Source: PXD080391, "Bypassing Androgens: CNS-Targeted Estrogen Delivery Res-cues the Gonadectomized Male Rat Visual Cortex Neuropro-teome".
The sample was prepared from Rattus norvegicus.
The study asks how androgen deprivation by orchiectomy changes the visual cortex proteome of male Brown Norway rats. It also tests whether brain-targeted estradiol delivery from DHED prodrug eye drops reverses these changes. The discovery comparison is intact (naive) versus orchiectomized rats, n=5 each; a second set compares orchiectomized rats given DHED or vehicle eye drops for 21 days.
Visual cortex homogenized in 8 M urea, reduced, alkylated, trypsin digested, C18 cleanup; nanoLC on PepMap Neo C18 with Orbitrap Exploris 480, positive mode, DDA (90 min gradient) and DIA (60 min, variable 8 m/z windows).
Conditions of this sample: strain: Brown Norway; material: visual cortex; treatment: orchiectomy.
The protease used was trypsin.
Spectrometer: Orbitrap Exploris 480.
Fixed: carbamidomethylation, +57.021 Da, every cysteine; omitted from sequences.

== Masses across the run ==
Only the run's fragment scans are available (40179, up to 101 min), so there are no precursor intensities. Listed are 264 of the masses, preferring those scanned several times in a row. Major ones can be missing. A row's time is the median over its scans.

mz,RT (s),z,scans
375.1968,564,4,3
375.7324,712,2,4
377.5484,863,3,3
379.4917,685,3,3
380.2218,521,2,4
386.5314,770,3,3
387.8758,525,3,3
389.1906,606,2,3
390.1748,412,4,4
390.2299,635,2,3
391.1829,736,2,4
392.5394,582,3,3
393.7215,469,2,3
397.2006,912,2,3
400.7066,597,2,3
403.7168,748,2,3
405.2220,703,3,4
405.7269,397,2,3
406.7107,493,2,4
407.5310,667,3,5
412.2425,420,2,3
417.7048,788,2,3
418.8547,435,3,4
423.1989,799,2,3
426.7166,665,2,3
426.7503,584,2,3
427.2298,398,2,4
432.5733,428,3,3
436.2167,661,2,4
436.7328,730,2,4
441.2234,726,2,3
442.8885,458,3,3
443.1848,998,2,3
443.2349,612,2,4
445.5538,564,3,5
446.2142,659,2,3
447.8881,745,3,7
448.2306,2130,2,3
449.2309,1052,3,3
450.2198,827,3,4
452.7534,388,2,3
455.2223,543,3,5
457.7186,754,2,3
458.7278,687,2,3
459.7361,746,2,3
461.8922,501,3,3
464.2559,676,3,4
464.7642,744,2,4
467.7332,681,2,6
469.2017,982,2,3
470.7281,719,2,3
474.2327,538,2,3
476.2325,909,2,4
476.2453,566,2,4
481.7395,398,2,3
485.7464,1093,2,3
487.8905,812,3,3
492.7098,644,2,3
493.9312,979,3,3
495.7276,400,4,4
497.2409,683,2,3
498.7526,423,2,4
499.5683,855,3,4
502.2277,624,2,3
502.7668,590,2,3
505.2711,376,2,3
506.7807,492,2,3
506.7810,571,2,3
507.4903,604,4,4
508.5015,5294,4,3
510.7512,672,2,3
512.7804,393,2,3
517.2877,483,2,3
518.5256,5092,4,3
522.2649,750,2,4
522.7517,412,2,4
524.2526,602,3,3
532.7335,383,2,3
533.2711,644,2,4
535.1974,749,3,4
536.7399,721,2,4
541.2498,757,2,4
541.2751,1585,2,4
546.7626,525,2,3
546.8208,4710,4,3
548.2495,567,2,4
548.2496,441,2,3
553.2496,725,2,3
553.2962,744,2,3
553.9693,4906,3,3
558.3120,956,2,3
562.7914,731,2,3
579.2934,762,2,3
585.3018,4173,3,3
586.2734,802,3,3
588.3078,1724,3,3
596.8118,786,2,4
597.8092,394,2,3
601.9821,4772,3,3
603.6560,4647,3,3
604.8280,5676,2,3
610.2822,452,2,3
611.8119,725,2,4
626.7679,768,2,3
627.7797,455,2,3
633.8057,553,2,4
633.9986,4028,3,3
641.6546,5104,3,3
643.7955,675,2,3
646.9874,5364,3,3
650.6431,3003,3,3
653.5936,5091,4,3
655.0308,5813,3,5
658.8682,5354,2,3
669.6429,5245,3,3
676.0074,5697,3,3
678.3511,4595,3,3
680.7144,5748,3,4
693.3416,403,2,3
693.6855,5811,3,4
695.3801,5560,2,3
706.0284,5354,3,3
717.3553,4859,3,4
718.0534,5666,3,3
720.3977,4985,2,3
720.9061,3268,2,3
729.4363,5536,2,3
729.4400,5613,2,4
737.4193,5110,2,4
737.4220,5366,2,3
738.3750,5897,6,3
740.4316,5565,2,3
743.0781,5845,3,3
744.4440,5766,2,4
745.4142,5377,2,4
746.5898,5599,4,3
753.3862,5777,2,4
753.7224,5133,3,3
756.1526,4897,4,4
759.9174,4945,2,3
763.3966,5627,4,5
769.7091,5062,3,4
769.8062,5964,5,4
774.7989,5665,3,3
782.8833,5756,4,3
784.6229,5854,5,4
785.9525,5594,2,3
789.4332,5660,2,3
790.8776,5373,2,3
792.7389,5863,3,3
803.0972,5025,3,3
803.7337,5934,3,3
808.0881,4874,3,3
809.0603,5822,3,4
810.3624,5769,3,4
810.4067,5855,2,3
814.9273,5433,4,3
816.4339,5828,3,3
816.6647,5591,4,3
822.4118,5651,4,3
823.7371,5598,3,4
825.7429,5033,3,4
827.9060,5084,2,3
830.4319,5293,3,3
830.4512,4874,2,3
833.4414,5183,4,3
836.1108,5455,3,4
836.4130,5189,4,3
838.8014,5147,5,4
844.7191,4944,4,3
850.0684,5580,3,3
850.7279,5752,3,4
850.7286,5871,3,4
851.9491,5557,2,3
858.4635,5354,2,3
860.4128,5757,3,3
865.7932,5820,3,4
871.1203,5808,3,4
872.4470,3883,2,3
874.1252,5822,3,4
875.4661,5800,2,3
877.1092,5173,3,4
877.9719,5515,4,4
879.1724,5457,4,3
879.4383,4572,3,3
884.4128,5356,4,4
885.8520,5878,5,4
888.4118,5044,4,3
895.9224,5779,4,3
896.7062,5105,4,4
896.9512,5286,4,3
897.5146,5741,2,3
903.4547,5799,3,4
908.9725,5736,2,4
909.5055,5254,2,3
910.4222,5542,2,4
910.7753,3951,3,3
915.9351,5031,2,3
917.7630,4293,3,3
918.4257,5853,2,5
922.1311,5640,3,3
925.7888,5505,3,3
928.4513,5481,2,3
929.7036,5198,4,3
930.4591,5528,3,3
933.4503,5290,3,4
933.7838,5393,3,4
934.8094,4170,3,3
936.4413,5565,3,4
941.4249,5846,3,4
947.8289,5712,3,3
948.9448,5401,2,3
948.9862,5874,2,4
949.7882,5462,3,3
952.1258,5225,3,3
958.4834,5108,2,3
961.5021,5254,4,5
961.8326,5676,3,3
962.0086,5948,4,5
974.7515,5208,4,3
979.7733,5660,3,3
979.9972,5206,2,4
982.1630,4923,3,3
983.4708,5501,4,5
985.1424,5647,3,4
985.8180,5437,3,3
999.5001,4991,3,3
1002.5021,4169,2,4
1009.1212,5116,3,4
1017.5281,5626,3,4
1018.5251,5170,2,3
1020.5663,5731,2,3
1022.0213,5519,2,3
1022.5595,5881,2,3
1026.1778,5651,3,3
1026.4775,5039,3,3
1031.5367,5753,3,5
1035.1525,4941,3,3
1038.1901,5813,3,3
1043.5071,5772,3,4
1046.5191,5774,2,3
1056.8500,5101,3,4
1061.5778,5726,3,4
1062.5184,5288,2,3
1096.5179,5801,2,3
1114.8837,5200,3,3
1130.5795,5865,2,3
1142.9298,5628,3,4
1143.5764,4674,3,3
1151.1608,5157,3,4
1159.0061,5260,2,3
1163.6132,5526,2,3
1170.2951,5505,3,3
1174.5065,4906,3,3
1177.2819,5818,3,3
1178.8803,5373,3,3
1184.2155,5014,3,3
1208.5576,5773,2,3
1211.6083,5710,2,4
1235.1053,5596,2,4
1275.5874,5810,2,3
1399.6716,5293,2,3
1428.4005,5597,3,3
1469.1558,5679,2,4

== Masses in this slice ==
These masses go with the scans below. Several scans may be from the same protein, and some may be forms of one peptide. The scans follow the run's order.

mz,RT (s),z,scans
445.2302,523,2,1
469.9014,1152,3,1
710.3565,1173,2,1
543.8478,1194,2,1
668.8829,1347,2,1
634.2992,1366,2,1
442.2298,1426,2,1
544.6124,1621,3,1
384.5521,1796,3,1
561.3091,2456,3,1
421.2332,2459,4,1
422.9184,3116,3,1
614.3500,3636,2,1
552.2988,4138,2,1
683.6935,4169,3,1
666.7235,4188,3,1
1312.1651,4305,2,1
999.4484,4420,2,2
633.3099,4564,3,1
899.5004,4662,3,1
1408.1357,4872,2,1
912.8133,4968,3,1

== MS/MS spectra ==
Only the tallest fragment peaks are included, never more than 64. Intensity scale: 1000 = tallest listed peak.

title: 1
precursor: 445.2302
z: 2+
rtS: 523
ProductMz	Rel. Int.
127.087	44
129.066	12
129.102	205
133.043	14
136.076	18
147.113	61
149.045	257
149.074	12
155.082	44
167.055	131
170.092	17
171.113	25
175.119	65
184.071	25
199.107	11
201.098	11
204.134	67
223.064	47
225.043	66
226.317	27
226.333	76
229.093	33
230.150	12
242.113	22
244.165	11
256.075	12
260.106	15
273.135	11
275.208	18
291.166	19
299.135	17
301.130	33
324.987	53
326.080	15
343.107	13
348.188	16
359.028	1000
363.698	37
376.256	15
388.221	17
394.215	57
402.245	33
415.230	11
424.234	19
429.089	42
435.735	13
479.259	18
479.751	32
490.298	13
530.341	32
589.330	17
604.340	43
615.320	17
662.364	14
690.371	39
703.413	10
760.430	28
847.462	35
Fragment annotation: y1 +K = 147.113, y2 +G = 204.134, y3 +S = 291.166, y4 +G = 348.188, y6 +QI = 589.330, y7(2+) +H = 363.698, b2 +YH = 301.130, y1-18 = 129.102, a2 = 273.135, immonium Y = 136.076
Best hit: YHQIGSGK [good]
From: Heterogeneous nuclear ribonucleoprotein D-like (Hnrnpdl, Q3SWU3)
Likely co-fragmented peptide: NNMQSGVNNTKK (3+), giving b2 = 229.093, y2 = 275.208, y3 = 376.256, y4 = 490.298, y5 = 604.340, y6 = 703.413, y7 = 760.430, y8 = 847.462

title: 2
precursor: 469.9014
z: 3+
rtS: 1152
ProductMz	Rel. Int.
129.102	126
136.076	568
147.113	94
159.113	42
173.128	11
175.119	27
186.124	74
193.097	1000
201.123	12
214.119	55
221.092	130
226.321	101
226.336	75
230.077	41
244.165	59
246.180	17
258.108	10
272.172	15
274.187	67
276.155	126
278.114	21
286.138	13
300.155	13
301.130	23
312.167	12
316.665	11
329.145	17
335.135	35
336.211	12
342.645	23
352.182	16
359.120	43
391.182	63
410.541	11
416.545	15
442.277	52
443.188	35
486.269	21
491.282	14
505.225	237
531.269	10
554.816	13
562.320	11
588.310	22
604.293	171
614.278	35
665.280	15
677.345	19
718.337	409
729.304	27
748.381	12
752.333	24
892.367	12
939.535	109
Fragment annotation: y1 +K = 147.113, y2 +V = 246.180, y3(2+) +A = 159.113, y5 +SS = 491.282, y6 +A = 562.320, y7 +D = 677.345, y8 +A = 748.381, b4 = 531.269, y1-18 = 129.102
Best hit: RKMDEADASSAVK [good]
From: TAR DNA-binding protein 43 (Tardbp, A0A8I6GLU8)
Likely co-fragmented peptide: GYNVNDEK (2+), giving b2 = 221.092, y2 = 276.155, b3 = 335.135, y3 = 391.182, y4 = 505.225, y5 = 604.293, y6 = 718.337

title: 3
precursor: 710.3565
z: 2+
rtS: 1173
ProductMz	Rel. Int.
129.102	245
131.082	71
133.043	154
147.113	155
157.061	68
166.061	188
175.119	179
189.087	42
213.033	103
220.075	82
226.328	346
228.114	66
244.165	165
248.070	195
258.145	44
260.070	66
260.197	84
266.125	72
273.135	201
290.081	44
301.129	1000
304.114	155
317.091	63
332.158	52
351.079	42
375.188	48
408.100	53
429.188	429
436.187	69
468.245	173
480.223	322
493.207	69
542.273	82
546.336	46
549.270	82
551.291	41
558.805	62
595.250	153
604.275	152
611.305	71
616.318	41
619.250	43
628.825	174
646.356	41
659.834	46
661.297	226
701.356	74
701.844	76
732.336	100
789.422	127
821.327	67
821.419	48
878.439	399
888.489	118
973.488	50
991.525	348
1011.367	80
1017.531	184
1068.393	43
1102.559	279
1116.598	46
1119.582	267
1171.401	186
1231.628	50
Against scan 1, the neutral mass is about 530.25 Da heavier. The peaks in common include that scan's b2 and y1. Shifted by that mass, divided by the ion's charge: that scan's y3 to 821.419 (y7 here), y4 to 878.439 (y8 here), y6 to 1119.582 (y10 here), y7(2+) to 628.825 (y11(2+) here).
Fragment annotation: y1 +K = 147.113, y2 +I = 260.197, y4 +CE = 549.270, y7 +SGK = 821.419, y8 +G = 878.439, y9 +I = 991.525, y10 +Q = 1119.582, y11(2+) +H = 628.825, b2 +YH = 301.129, b3 +Q = 429.188, b4 +I = 542.273, y1-18 = 129.102, y10-17 = 1102.559, y10-18(2+) = 551.291, a2 = 273.135, prec-18(2+) = 701.356, prec-17(2+) = 701.844, int(IGS) = 258.145, int(HQ) = 266.125, int(CE) = 290.081, immonium C(cam) = 133.043
Best hit: YHQIGSGKCEIK [firm]
From: Heterogeneous nuclear ribonucleoprotein D-like (Hnrnpdl, Q3SWU3)

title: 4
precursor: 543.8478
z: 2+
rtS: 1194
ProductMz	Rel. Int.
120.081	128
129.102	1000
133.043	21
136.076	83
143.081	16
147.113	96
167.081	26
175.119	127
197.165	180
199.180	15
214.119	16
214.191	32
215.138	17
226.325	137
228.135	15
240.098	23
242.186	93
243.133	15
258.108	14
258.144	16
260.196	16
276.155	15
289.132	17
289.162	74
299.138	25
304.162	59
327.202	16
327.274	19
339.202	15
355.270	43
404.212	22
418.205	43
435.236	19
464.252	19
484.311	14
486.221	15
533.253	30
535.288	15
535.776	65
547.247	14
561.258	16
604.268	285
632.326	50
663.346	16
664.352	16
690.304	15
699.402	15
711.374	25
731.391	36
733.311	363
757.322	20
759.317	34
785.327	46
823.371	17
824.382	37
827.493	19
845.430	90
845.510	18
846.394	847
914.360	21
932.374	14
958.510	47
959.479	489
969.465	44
Fragment annotation: y1 +K = 147.113, y2 +I = 260.196, y8 = 845.510, b2 +KL = 242.186, b8 = 827.493, y1-18 = 129.102, a2 = 214.191
Best hit: KLGSKDVVIK [tentative]
From: Succinate--CoA ligase [ADP-forming] subunit beta, mitochondrial (Sucla2, F1LM47), if the peptide is right
Likely co-fragmented peptide: KLLEGEENR (2+), giving y1 = 175.119, y2 = 289.162, b3 = 355.270, y3 = 418.205, b4 = 484.311, y4 = 547.247, y5 = 604.268, y6 = 733.311, y7 = 846.394, y8 = 959.479

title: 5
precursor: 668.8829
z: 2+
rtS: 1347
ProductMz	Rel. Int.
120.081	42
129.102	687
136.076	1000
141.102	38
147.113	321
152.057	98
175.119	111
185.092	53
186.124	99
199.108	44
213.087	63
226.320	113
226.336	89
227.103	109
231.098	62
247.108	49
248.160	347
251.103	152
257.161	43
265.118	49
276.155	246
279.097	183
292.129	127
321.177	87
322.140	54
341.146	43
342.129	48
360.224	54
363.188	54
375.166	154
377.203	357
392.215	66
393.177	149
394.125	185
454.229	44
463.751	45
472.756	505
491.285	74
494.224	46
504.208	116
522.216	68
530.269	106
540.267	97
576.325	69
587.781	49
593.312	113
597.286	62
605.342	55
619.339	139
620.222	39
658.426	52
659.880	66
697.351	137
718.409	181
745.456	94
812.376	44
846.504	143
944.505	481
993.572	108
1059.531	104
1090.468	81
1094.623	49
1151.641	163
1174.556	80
Fragment annotation: y1 +K = 147.113, y4 +GGV = 360.224, y7 +GLK = 658.426, y8 +S = 745.456, y9 +T = 846.504, y10 +F = 993.572, y11 +T = 1094.623, y12 +G = 1151.641, y12(2+) = 576.325, b2 +GK = 186.124, y1-18 = 129.102, prec-18(2+) = 659.880, immonium F = 120.081
Best hit: GKGTFTSGLKGGVK [good]
From: Succinate--CoA ligase [ADP-forming] subunit beta, mitochondrial (Sucla2, F1LM47)
Likely co-fragmented peptide: YDDPEVQKDTK (2+), giving y2 = 248.160, b2 = 279.097, y3 = 363.188, b3 = 394.125, y4 = 491.285, y5 = 619.339, b5 = 620.222, y6 = 718.409, y8 = 944.505, y9 = 1059.531, b9 = 1090.468, y10 = 1174.556

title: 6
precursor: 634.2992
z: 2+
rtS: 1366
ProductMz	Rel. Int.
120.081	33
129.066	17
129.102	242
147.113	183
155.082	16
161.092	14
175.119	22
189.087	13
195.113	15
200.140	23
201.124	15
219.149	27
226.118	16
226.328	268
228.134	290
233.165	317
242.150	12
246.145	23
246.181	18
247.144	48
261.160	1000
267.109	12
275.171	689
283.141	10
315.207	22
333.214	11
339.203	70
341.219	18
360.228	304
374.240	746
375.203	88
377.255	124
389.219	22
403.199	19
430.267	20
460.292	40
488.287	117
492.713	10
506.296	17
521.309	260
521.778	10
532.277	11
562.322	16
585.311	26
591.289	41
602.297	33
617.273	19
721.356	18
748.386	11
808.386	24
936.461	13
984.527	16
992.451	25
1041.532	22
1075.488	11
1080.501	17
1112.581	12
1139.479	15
Compared with scan 2, the neutral mass is about 140.10 Da lighter. Shared peaks include that scan's y1, y2, y6 and y8.
Fragment annotation: y1 +K = 147.113, y2 +V = 246.181, y6 = 562.322, y8 +AD = 748.386, y10 +DE = 992.451, y11 +M[+15.9949] = 1139.479, y1-18 = 129.102, y11-64 = 1075.488, prec-64(2+) = 602.297
Best hit: KM[+15.9949]DEADASSAVK [good]
From: TAR DNA-binding protein 43 (Tardbp, A0A8I6GLU8)
Likely co-fragmented peptide: STGSQSMEGASVK (2+), giving b2 = 189.087, y3 = 333.214, y7 = 721.356, y8 = 808.386, y11 = 1080.501

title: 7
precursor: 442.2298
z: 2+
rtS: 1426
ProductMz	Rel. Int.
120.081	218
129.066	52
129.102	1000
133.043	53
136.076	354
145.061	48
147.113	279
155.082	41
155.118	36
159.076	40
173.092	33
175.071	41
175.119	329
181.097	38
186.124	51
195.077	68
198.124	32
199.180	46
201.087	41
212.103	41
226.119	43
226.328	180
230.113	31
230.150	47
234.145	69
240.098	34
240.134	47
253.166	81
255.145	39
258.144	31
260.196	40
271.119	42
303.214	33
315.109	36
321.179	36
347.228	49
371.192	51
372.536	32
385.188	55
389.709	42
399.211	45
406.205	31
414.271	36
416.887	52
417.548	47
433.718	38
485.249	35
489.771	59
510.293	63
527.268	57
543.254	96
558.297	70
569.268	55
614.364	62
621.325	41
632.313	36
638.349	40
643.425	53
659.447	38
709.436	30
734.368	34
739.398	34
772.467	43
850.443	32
Fragment annotation: y1 +K = 147.113, y2 +L = 260.196, y3 +S = 347.228, y4 +Y = 510.293, y5 +Q = 638.349, y6 +T = 739.398, b2 +SG = 145.061, y1-18 = 129.102, y5-17 = 621.325, y7-18(2+) = 389.709, prec-17(2+) = 433.718, immonium Y = 136.076
Best hit: SGTQYSLK [firm]
From: LOC500183 protein (LOC500183, Q4KM66)

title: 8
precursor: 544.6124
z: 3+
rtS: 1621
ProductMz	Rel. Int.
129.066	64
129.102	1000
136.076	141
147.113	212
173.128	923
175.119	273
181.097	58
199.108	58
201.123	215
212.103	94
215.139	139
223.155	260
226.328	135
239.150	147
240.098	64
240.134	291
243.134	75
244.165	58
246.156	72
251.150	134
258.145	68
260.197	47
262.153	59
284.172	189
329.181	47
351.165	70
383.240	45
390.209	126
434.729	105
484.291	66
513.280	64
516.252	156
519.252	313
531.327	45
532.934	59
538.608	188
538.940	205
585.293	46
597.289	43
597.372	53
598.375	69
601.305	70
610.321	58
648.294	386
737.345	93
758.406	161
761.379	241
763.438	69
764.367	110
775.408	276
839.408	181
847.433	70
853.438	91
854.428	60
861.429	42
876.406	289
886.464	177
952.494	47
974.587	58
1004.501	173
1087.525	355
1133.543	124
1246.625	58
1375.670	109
Fragment annotation: y1 +R = 175.119, y2 +S = 262.153, y3 +Q = 390.209, y4 +E = 519.252, y5 +E = 648.294, y6 +L = 761.379, y7 +D = 876.406, y8 +K = 1004.501, y9 +E = 1133.543, y10 +I = 1246.625, y11 +E = 1375.670, b2-18 = 239.150, b2-17 = 240.134, b5-18 = 610.321, b7-18 = 853.438, b7-17 = 854.428, prec-18(3+) = 538.608, prec-17(3+) = 538.940
Best hit: QKEIEKDLEEQSR [firm]
From: Adaptor protein, phosphotyrosine interacting with PH domain and leucine zipper 1 (Appl1, A0ABK0M7T7)

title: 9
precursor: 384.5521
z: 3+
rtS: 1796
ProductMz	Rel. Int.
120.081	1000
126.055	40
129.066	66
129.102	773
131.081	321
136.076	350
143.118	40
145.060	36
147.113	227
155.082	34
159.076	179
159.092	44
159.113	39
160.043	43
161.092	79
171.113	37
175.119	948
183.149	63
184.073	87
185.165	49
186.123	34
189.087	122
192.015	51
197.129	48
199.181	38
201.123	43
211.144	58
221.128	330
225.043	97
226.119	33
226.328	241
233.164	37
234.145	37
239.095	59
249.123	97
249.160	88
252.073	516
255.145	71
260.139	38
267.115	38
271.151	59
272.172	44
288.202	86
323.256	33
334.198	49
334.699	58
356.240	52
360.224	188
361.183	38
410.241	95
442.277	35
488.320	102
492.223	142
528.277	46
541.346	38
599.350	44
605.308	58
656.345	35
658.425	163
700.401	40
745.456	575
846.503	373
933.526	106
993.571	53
Relative to scan 5, the neutral mass is about 185.12 Da lighter. The peaks in common include that scan's y1, y4, y7, y8, y9 and y10.
Fragment annotation: y1 +K = 147.113, y4 +GGV = 360.224, y5 +K = 488.320, y7 +GL = 658.425, y8 +S = 745.456, y9 +T = 846.503, y10 +F = 993.571, b2 +GT = 159.076, y1-18 = 129.102, a2 = 131.081, immonium F = 120.081
Best hit: GTFTSGLKGGVK [firm]
From: Succinate--CoA ligase [ADP-forming] subunit beta, mitochondrial (Sucla2, F1LM47)

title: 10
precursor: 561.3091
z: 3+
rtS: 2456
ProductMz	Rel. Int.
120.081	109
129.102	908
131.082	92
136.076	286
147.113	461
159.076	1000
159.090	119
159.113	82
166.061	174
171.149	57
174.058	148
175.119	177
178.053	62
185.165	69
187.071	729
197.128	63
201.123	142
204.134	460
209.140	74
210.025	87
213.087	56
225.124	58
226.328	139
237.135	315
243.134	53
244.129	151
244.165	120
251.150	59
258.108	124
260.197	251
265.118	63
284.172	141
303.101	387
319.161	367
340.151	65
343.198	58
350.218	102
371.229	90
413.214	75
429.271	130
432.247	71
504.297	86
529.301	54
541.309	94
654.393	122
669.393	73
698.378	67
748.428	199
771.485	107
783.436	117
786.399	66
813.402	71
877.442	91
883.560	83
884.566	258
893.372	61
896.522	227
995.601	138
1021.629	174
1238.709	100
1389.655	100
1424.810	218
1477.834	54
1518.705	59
Fragment annotation: y1 +K = 147.113, y2 +H = 284.172, y3 +E = 413.214, y4 +K = 541.309, y5 +L = 654.393, y6 +E = 783.436, y7 +L = 896.522, y10 +DKV = 1238.709, y11(2+) +V = 669.393, y12 +S = 1424.810, y13(2+) +A = 748.428, b2 +DA = 187.071, b3 +A = 258.108, b8 = 786.399, y1-18 = 129.102, y13-18 = 1477.834, a2 = 159.076, int(VDK) = 343.198, int(ELK) = 371.229
Best hit: DAASVDKVLELKEHK [firm]
From: Heterogeneous nuclear ribonucleoprotein D-like (Hnrnpdl, Q3SWU3)

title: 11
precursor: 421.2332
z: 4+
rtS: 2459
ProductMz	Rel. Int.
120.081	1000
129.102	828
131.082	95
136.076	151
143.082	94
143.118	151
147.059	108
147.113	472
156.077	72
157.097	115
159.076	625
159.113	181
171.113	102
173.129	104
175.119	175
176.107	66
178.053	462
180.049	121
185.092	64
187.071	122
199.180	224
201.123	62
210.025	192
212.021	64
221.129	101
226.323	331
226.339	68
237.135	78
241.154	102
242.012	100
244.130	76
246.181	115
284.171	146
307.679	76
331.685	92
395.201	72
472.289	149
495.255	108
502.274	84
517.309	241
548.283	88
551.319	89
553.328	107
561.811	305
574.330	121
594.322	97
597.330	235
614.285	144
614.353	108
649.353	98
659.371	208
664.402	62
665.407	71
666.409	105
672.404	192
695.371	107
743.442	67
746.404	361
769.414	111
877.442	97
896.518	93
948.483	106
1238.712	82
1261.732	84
The same neutral mass as scan 10, in a different charge state and at about the same time. Shared peaks include that scan's b2, y1, y2, y7 and y10.
Fragment annotation: y1 +K = 147.113, y2 +H = 284.171, y7 = 896.518, y10 +DKV = 1238.712, b2 +DA = 187.071, y1-18 = 129.102, y3-18 = 395.201, a2 = 159.076
Best hit: DAASVDKVLELKEHK [good]
From: Heterogeneous nuclear ribonucleoprotein D-like (Hnrnpdl, Q3SWU3)

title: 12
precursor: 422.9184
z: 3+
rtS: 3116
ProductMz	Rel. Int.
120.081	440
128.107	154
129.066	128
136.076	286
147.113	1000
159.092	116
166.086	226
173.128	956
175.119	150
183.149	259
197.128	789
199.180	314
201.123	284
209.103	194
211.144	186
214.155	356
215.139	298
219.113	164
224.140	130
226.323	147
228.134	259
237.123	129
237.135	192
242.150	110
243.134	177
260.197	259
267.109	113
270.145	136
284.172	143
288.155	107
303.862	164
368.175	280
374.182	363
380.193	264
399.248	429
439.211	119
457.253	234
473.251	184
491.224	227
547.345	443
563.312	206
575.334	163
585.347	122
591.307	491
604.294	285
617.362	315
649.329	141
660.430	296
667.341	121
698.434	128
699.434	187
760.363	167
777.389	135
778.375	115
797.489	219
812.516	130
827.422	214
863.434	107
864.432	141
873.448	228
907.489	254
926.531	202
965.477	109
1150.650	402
Fragment annotation: y1 +K = 147.113, y2 +I = 260.197, y5 +SSL = 547.345, y6 +I = 660.430, y7 +H = 797.489, y7(2+) = 399.248, y8 +E = 926.531, b2 +VQ = 228.134, y10-17 = 1150.650, y10-18(2+) = 575.334, int(ISS-18) = 270.145, int(ISS) = 288.155, int(IEH) = 380.193
Best hit: VQIEHISSLIK [firm]
From: 26S proteasome non-ATPase regulatory subunit 11 (Psmd11, F1LMZ8)

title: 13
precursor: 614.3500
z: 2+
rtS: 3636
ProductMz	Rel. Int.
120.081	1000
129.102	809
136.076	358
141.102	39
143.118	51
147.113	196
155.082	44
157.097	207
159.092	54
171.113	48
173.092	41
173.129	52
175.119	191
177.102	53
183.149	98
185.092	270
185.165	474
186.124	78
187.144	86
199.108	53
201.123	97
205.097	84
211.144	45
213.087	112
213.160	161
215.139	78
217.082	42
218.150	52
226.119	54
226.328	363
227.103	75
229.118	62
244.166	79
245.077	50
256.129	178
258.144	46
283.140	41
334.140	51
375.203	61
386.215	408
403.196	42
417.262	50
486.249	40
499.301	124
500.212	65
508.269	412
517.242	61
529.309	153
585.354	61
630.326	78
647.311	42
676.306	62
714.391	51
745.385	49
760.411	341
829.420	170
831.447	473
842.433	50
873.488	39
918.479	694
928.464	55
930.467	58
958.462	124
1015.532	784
Fragment annotation: y1 +R = 175.119, y3 +PN = 386.215, y4 +I = 499.301, y6 +FN = 760.411, y7 +A = 831.447, y8 +S = 918.479, y9 +P = 1015.532, y9(2+) = 508.269, b2 +VL = 213.160, a2 = 185.165, int(PS-28) = 157.097, int(LP-28) = 183.149, int(PS) = 185.092, int(LP) = 211.144, int(PSA) = 256.129, int(FNI) = 375.203, int(PSAF) = 403.196, int(PSAFN) = 517.242, int(PSAFNI) = 630.326, immonium F = 120.081
Best hit: VLPSAFNIPNR [good]
From: Dmx-like 2 (Dmxl2, F1M3W5)

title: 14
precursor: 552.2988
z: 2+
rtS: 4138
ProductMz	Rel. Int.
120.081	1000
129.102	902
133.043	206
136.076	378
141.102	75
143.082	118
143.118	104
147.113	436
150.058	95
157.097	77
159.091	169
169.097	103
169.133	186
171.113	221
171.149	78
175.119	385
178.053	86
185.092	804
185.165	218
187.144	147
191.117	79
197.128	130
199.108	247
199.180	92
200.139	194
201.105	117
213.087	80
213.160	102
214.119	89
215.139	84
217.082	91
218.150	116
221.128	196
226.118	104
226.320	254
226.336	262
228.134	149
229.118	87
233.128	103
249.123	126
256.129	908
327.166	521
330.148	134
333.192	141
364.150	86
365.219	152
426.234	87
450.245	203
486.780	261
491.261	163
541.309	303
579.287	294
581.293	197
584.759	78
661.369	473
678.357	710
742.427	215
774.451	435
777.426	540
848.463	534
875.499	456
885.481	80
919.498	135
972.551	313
Fragment annotation: y1 +R = 175.119, y3 +FQ = 450.245, y4 +E = 579.287, y5 +V = 678.357, y6 +V = 777.426, y7 +A = 848.463, y8 +A = 919.498, b2 +[+42.0106]-AA = 185.092, b3 +A = 256.129, b4 +A = 327.166, b5 +V = 426.234, a2 = 157.097, a3 = 228.134, int(AAA) = 214.119, immonium F = 120.081
Best hit: [+42.0106]-AAAAVVEFQR [good]
From: 26S proteasome non-ATPase regulatory subunit 11 (Psmd11, F1LMZ8)

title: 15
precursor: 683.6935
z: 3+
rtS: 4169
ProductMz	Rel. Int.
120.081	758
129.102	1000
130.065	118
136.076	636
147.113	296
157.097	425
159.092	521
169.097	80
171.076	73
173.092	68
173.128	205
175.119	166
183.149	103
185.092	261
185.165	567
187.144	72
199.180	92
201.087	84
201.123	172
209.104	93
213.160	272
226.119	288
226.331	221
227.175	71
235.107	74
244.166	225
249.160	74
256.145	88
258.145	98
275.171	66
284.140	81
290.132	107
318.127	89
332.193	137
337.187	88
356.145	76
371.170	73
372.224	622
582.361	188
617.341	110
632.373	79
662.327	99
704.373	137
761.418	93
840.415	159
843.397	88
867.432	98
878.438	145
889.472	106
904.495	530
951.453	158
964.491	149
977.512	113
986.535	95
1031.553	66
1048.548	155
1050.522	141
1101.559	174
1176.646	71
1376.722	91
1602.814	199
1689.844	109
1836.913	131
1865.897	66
Fragment annotation: y1 +K = 147.113, y2 +Q = 275.171, y3 +G = 332.193, y6 +QMI = 704.373, y8 +SS = 878.438, y9 +V = 977.512, y10 +A = 1048.548, y11 +K = 1176.646, y13 +EA = 1376.722, y15 +PE = 1602.814, y16 +S = 1689.844, y17 +F = 1836.913, b2 +IV = 213.160, y1-18 = 129.102, y2-17 = 258.145, a2 = 185.165, int(PEE) = 356.145, immonium F = 120.081
Best hit: IVFSPEEAKAVSSQMIGQK [firm]
From: Succinate--CoA ligase [ADP-forming] subunit beta, mitochondrial (Sucla2, F1LM47)
Likely co-fragmented peptide: DSNYHLLMSVQESLERK (3+), giving y5 = 632.373, y6 = 761.418, b7 = 843.397, y7 = 889.472

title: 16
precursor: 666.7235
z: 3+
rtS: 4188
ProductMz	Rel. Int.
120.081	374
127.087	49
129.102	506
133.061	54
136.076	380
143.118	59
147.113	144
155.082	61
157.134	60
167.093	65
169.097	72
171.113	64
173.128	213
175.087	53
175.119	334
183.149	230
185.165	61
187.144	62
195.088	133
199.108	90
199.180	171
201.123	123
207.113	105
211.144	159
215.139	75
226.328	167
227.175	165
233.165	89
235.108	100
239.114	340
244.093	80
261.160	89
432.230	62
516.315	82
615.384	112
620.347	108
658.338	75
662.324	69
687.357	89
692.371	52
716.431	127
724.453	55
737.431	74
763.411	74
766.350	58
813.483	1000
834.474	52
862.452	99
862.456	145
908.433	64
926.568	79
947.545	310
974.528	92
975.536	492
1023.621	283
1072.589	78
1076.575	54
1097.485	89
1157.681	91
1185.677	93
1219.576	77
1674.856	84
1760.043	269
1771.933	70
Fragment annotation: y1 +R = 175.119, y4 +LLD = 516.315, y5 +V = 615.384, y6 +T = 716.431, y7 +P = 813.483, y8 +L = 926.568, y9 +P = 1023.621, y16 = 1760.043, b2 +TH = 239.114, b8 = 862.452, b9 +L = 975.536, b10 +P = 1072.589, b11 +L = 1185.677, b6-18 = 658.338, a9 = 947.545, a11 = 1157.681
Best hit: THPRPSVSLPLPTVLLDR [firm]
From: Dmx-like 2 (Dmxl2, F1M3W5)

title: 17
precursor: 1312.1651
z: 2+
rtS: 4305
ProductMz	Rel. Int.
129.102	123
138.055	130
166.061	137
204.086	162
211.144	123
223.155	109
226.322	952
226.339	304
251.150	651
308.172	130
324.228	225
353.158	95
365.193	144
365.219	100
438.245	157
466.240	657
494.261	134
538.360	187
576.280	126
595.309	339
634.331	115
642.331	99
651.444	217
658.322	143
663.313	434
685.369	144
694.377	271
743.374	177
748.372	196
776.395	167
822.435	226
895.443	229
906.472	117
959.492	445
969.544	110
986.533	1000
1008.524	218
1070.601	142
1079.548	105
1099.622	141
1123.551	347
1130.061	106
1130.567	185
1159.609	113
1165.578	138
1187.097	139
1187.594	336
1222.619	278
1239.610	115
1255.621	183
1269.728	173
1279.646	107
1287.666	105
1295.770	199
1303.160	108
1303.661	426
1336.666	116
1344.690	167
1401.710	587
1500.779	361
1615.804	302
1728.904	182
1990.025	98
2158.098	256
Fragment annotation: y3 +AFK = 365.219, y4 +E = 494.261, y5 +T = 595.309, y6 +V = 694.377, y7 +Q = 822.435, y8 +H = 959.492, y10 +TV = 1159.609, y12 +GA = 1287.666, y13 +G = 1344.690, y14 +G = 1401.710, y15 +V = 1500.779, y16 +D = 1615.804, y17 +L = 1728.904, y21 = 2158.098, y21(2+) = 1079.548, y24(2+) +GGT = 1187.097, y25(2+) +H = 1255.621, b2 +LH = 251.150, b3 +G = 308.172, b4 +G = 365.193, b5 +T = 466.240, b7 +PA = 634.331, b8 +N = 748.372, b9 +F = 895.443, b10 +L = 1008.524, b11 +D = 1123.551, b12 +V = 1222.619, b13 +G = 1279.646, b14 +G = 1336.666, b23(2+) = 1130.061, b24(2+) +A = 1165.578, y1-18 = 129.102, a2 = 223.155, a5 = 438.245, prec-18(2+) = 1303.160, prec-17(2+) = 1303.661, int(HGGT) = 353.158, int(PANFLD) = 658.322, b23(2+) isotope = 1130.567, y24(2+) isotope = 1187.594
Best hit: LHGGTPANFLDVGGGATVHQVTEAFK [firm]
From: Succinate--CoA ligase [ADP-forming] subunit beta, mitochondrial (Sucla2, F1LM47)

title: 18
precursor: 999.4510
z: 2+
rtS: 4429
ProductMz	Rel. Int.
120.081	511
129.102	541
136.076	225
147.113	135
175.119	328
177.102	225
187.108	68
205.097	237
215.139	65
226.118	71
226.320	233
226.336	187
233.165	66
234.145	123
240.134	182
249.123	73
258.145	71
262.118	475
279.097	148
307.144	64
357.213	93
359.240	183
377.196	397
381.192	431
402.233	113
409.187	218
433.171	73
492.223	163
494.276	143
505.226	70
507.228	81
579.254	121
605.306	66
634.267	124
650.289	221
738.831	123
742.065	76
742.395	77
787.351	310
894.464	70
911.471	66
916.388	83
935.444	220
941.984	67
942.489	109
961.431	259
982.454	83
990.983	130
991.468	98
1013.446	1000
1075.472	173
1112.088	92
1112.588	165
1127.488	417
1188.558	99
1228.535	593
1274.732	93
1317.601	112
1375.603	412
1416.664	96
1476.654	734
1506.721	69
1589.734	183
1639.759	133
Fragment annotation: y1 +K = 147.113, y5 = 505.226, y6 +E = 634.267, y9 +PMV = 961.431, y10 +N = 1075.472, y11 +I = 1188.558, y12 +E = 1317.601, y13 +V = 1416.664, b2 +YD = 279.097, y1-18 = 129.102, y2-17 = 187.108, b4-18 = 433.171, immonium Y = 136.076
Best hit: YDATMVEINPMVEDADGK [good]
From: Succinate--CoA ligase [ADP-forming] subunit beta, mitochondrial (Sucla2, F1LM47)

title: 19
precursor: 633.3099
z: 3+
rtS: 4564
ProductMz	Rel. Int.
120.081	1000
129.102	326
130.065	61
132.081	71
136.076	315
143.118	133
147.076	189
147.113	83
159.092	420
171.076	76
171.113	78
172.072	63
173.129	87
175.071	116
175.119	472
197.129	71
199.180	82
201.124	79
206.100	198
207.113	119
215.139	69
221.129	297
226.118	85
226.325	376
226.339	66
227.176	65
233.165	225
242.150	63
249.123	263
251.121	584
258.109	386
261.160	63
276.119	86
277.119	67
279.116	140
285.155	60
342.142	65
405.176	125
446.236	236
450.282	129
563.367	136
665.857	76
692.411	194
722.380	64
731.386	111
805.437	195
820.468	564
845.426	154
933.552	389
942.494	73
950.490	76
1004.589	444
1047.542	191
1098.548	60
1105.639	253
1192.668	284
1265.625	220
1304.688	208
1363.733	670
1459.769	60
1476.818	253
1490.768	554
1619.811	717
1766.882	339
Fragment annotation: y1 +R = 175.119, y7 = 950.490, y8 +P = 1047.542, y10 +TR = 1304.688, y11 +W = 1490.768, y12 +E = 1619.811, y13 +F = 1766.882, b2 +MF = 279.116, a2 = 251.121, immonium F = 120.081, immonium W = 159.092
Best hit: MFEWTRPQQLVCFR [firm]
From: Dmx-like 2 (Dmxl2, F1M3W5)

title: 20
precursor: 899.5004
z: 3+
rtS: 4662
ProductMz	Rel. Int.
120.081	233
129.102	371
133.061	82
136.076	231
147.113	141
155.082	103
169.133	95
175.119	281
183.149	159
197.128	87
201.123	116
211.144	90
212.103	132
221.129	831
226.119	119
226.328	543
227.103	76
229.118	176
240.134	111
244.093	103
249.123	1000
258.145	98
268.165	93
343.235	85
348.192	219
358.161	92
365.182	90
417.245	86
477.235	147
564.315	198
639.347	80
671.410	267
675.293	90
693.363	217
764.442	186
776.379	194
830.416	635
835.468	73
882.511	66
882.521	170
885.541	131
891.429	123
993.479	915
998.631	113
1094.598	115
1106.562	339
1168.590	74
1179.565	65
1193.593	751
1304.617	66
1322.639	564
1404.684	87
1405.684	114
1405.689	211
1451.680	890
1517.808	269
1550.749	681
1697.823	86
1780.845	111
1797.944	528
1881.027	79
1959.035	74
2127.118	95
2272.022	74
Fragment annotation: y1 +K = 147.113, y7 = 671.410, y9 +TL = 885.541, y10 +I = 998.631, b2 +LS = 201.123, b3 +G = 258.145, y1-18 = 129.102, b3-18 = 240.134
Best hit: LSGIVNDQTNSKDGVAVITLPLGGSIK [tentative]
From: Dmx-like 2 (Dmxl2, F1M3W5), if the peptide is right

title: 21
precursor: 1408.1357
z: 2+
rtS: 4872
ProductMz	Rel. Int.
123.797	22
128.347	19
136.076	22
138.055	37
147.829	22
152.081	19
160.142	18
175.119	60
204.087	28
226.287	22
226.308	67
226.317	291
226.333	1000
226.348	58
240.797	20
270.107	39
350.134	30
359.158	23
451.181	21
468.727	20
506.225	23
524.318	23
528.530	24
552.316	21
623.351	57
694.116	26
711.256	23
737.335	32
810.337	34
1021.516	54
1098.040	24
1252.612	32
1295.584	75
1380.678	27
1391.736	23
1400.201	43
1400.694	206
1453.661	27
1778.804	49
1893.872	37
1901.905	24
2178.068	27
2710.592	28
Fragment annotation: y6 = 737.335, y9 +GKV = 1021.516, y16 = 1778.804, b3 +YDA = 350.134, b4 +T = 451.181, b7 +MVE = 810.337, immonium Y = 136.076
Best hit: YDATMVEINPMVEDADGKVLCMDAK [good]
From: Succinate--CoA ligase [ADP-forming] subunit beta, mitochondrial (Sucla2, F1LM47)

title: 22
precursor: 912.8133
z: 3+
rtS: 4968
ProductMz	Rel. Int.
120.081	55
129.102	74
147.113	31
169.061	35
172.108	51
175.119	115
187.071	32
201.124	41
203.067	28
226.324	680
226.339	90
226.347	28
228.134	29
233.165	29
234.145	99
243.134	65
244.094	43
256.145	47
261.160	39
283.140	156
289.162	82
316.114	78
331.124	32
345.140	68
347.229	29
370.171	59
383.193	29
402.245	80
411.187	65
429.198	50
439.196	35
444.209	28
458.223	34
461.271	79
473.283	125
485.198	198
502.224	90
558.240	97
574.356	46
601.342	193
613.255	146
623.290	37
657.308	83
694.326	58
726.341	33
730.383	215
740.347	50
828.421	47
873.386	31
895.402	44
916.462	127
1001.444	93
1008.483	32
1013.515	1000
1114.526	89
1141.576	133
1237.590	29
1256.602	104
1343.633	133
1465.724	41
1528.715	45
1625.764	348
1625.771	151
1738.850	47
Fragment annotation: y1 +K = 147.113, y2 +S = 234.145, y3 +I = 347.229, y4 +N = 461.271, y5 +L = 574.356, b7 = 623.290, b8 +A = 694.326, b10 +SN = 895.402, b11 +L = 1008.483, y1-18 = 129.102, b10-18(2+) = 439.196
Best hit: AGHQSAAASNLSGLSLQEAQQILNISK [good]
From: Presequence translocase associated motor 16 (Pam16, A0A8I5ZMD9)

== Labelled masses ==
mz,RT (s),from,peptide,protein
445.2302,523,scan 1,YHQIGSGK,Hnrnpdl
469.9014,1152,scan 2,RKMDEADASSAVK,Tardbp
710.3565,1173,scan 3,YHQIGSGKCEIK,Hnrnpdl
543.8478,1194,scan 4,KLGSKDVVIK (uncertain),"Sucla2, if the peptide is right"
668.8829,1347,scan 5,GKGTFTSGLKGGVK,Sucla2
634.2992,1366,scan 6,KM[+15.9949]DEADASSAVK,Tardbp
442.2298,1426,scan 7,SGTQYSLK,LOC500183 protein (Q4KM66)
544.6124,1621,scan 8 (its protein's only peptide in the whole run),QKEIEKDLEEQSR,Appl1 (rests on one peptide)
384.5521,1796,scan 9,GTFTSGLKGGVK,Sucla2
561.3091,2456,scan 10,DAASVDKVLELKEHK,Hnrnpdl
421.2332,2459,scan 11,DAASVDKVLELKEHK,Hnrnpdl
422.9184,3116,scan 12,VQIEHISSLIK,Psmd11
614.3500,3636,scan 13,VLPSAFNIPNR,Dmxl2
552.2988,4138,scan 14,[+42.0106]-AAAAVVEFQR,Psmd11
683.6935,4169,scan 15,IVFSPEEAKAVSSQMIGQK,Sucla2
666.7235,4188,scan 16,THPRPSVSLPLPTVLLDR,Dmxl2
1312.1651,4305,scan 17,LHGGTPANFLDVGGGATVHQVTEAFK,Sucla2
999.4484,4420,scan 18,YDATMVEINPMVEDADGK,Sucla2
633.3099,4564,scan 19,MFEWTRPQQLVCFR,Dmxl2
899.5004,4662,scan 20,LSGIVNDQTNSKDGVAVITLPLGGSIK (uncertain),"Dmxl2, if the peptide is right"
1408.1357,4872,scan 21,YDATMVEINPMVEDADGKVLCMDAK,Sucla2
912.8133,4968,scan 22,AGHQSAAASNLSGLSLQEAQQILNISK,Pam16

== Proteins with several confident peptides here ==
- Scans 1, 3, 10 and 11: 3 peptides of Heterogeneous nuclear ribonucleoprotein D-like (Hnrnpdl, Q3SWU3). These scans cover residues 101-115 and 198-209 of its 322 residues.
- Scans 2 and 6: 2 peptides of TAR DNA-binding protein 43 (Tardbp, A0A8I6GLU8). These scans cover residues 83-95 of its 414 residues.
- Scans 5, 9, 15, 17, 18 and 21: 6 peptides of Succinate--CoA ligase [ADP-forming] subunit beta, mitochondrial (Sucla2, F1LM47). These scans cover residues 92-124, 235-259 and 322-347 of its 448 residues. Scan 4 may belong here too.
- Scans 12 and 14: 2 peptides of 26S proteasome non-ATPase regulatory subunit 11 (Psmd11, F1LMZ8). These scans cover residues 2-11 and 345-355 of its 422 residues.
- Scans 13, 16 and 19: 3 peptides of Dmx-like 2 (Dmxl2, F1M3W5). These scans cover residues 476-493, 2809-2822 and 3041-3051 of its 3056 residues. Scan 20 may belong here too.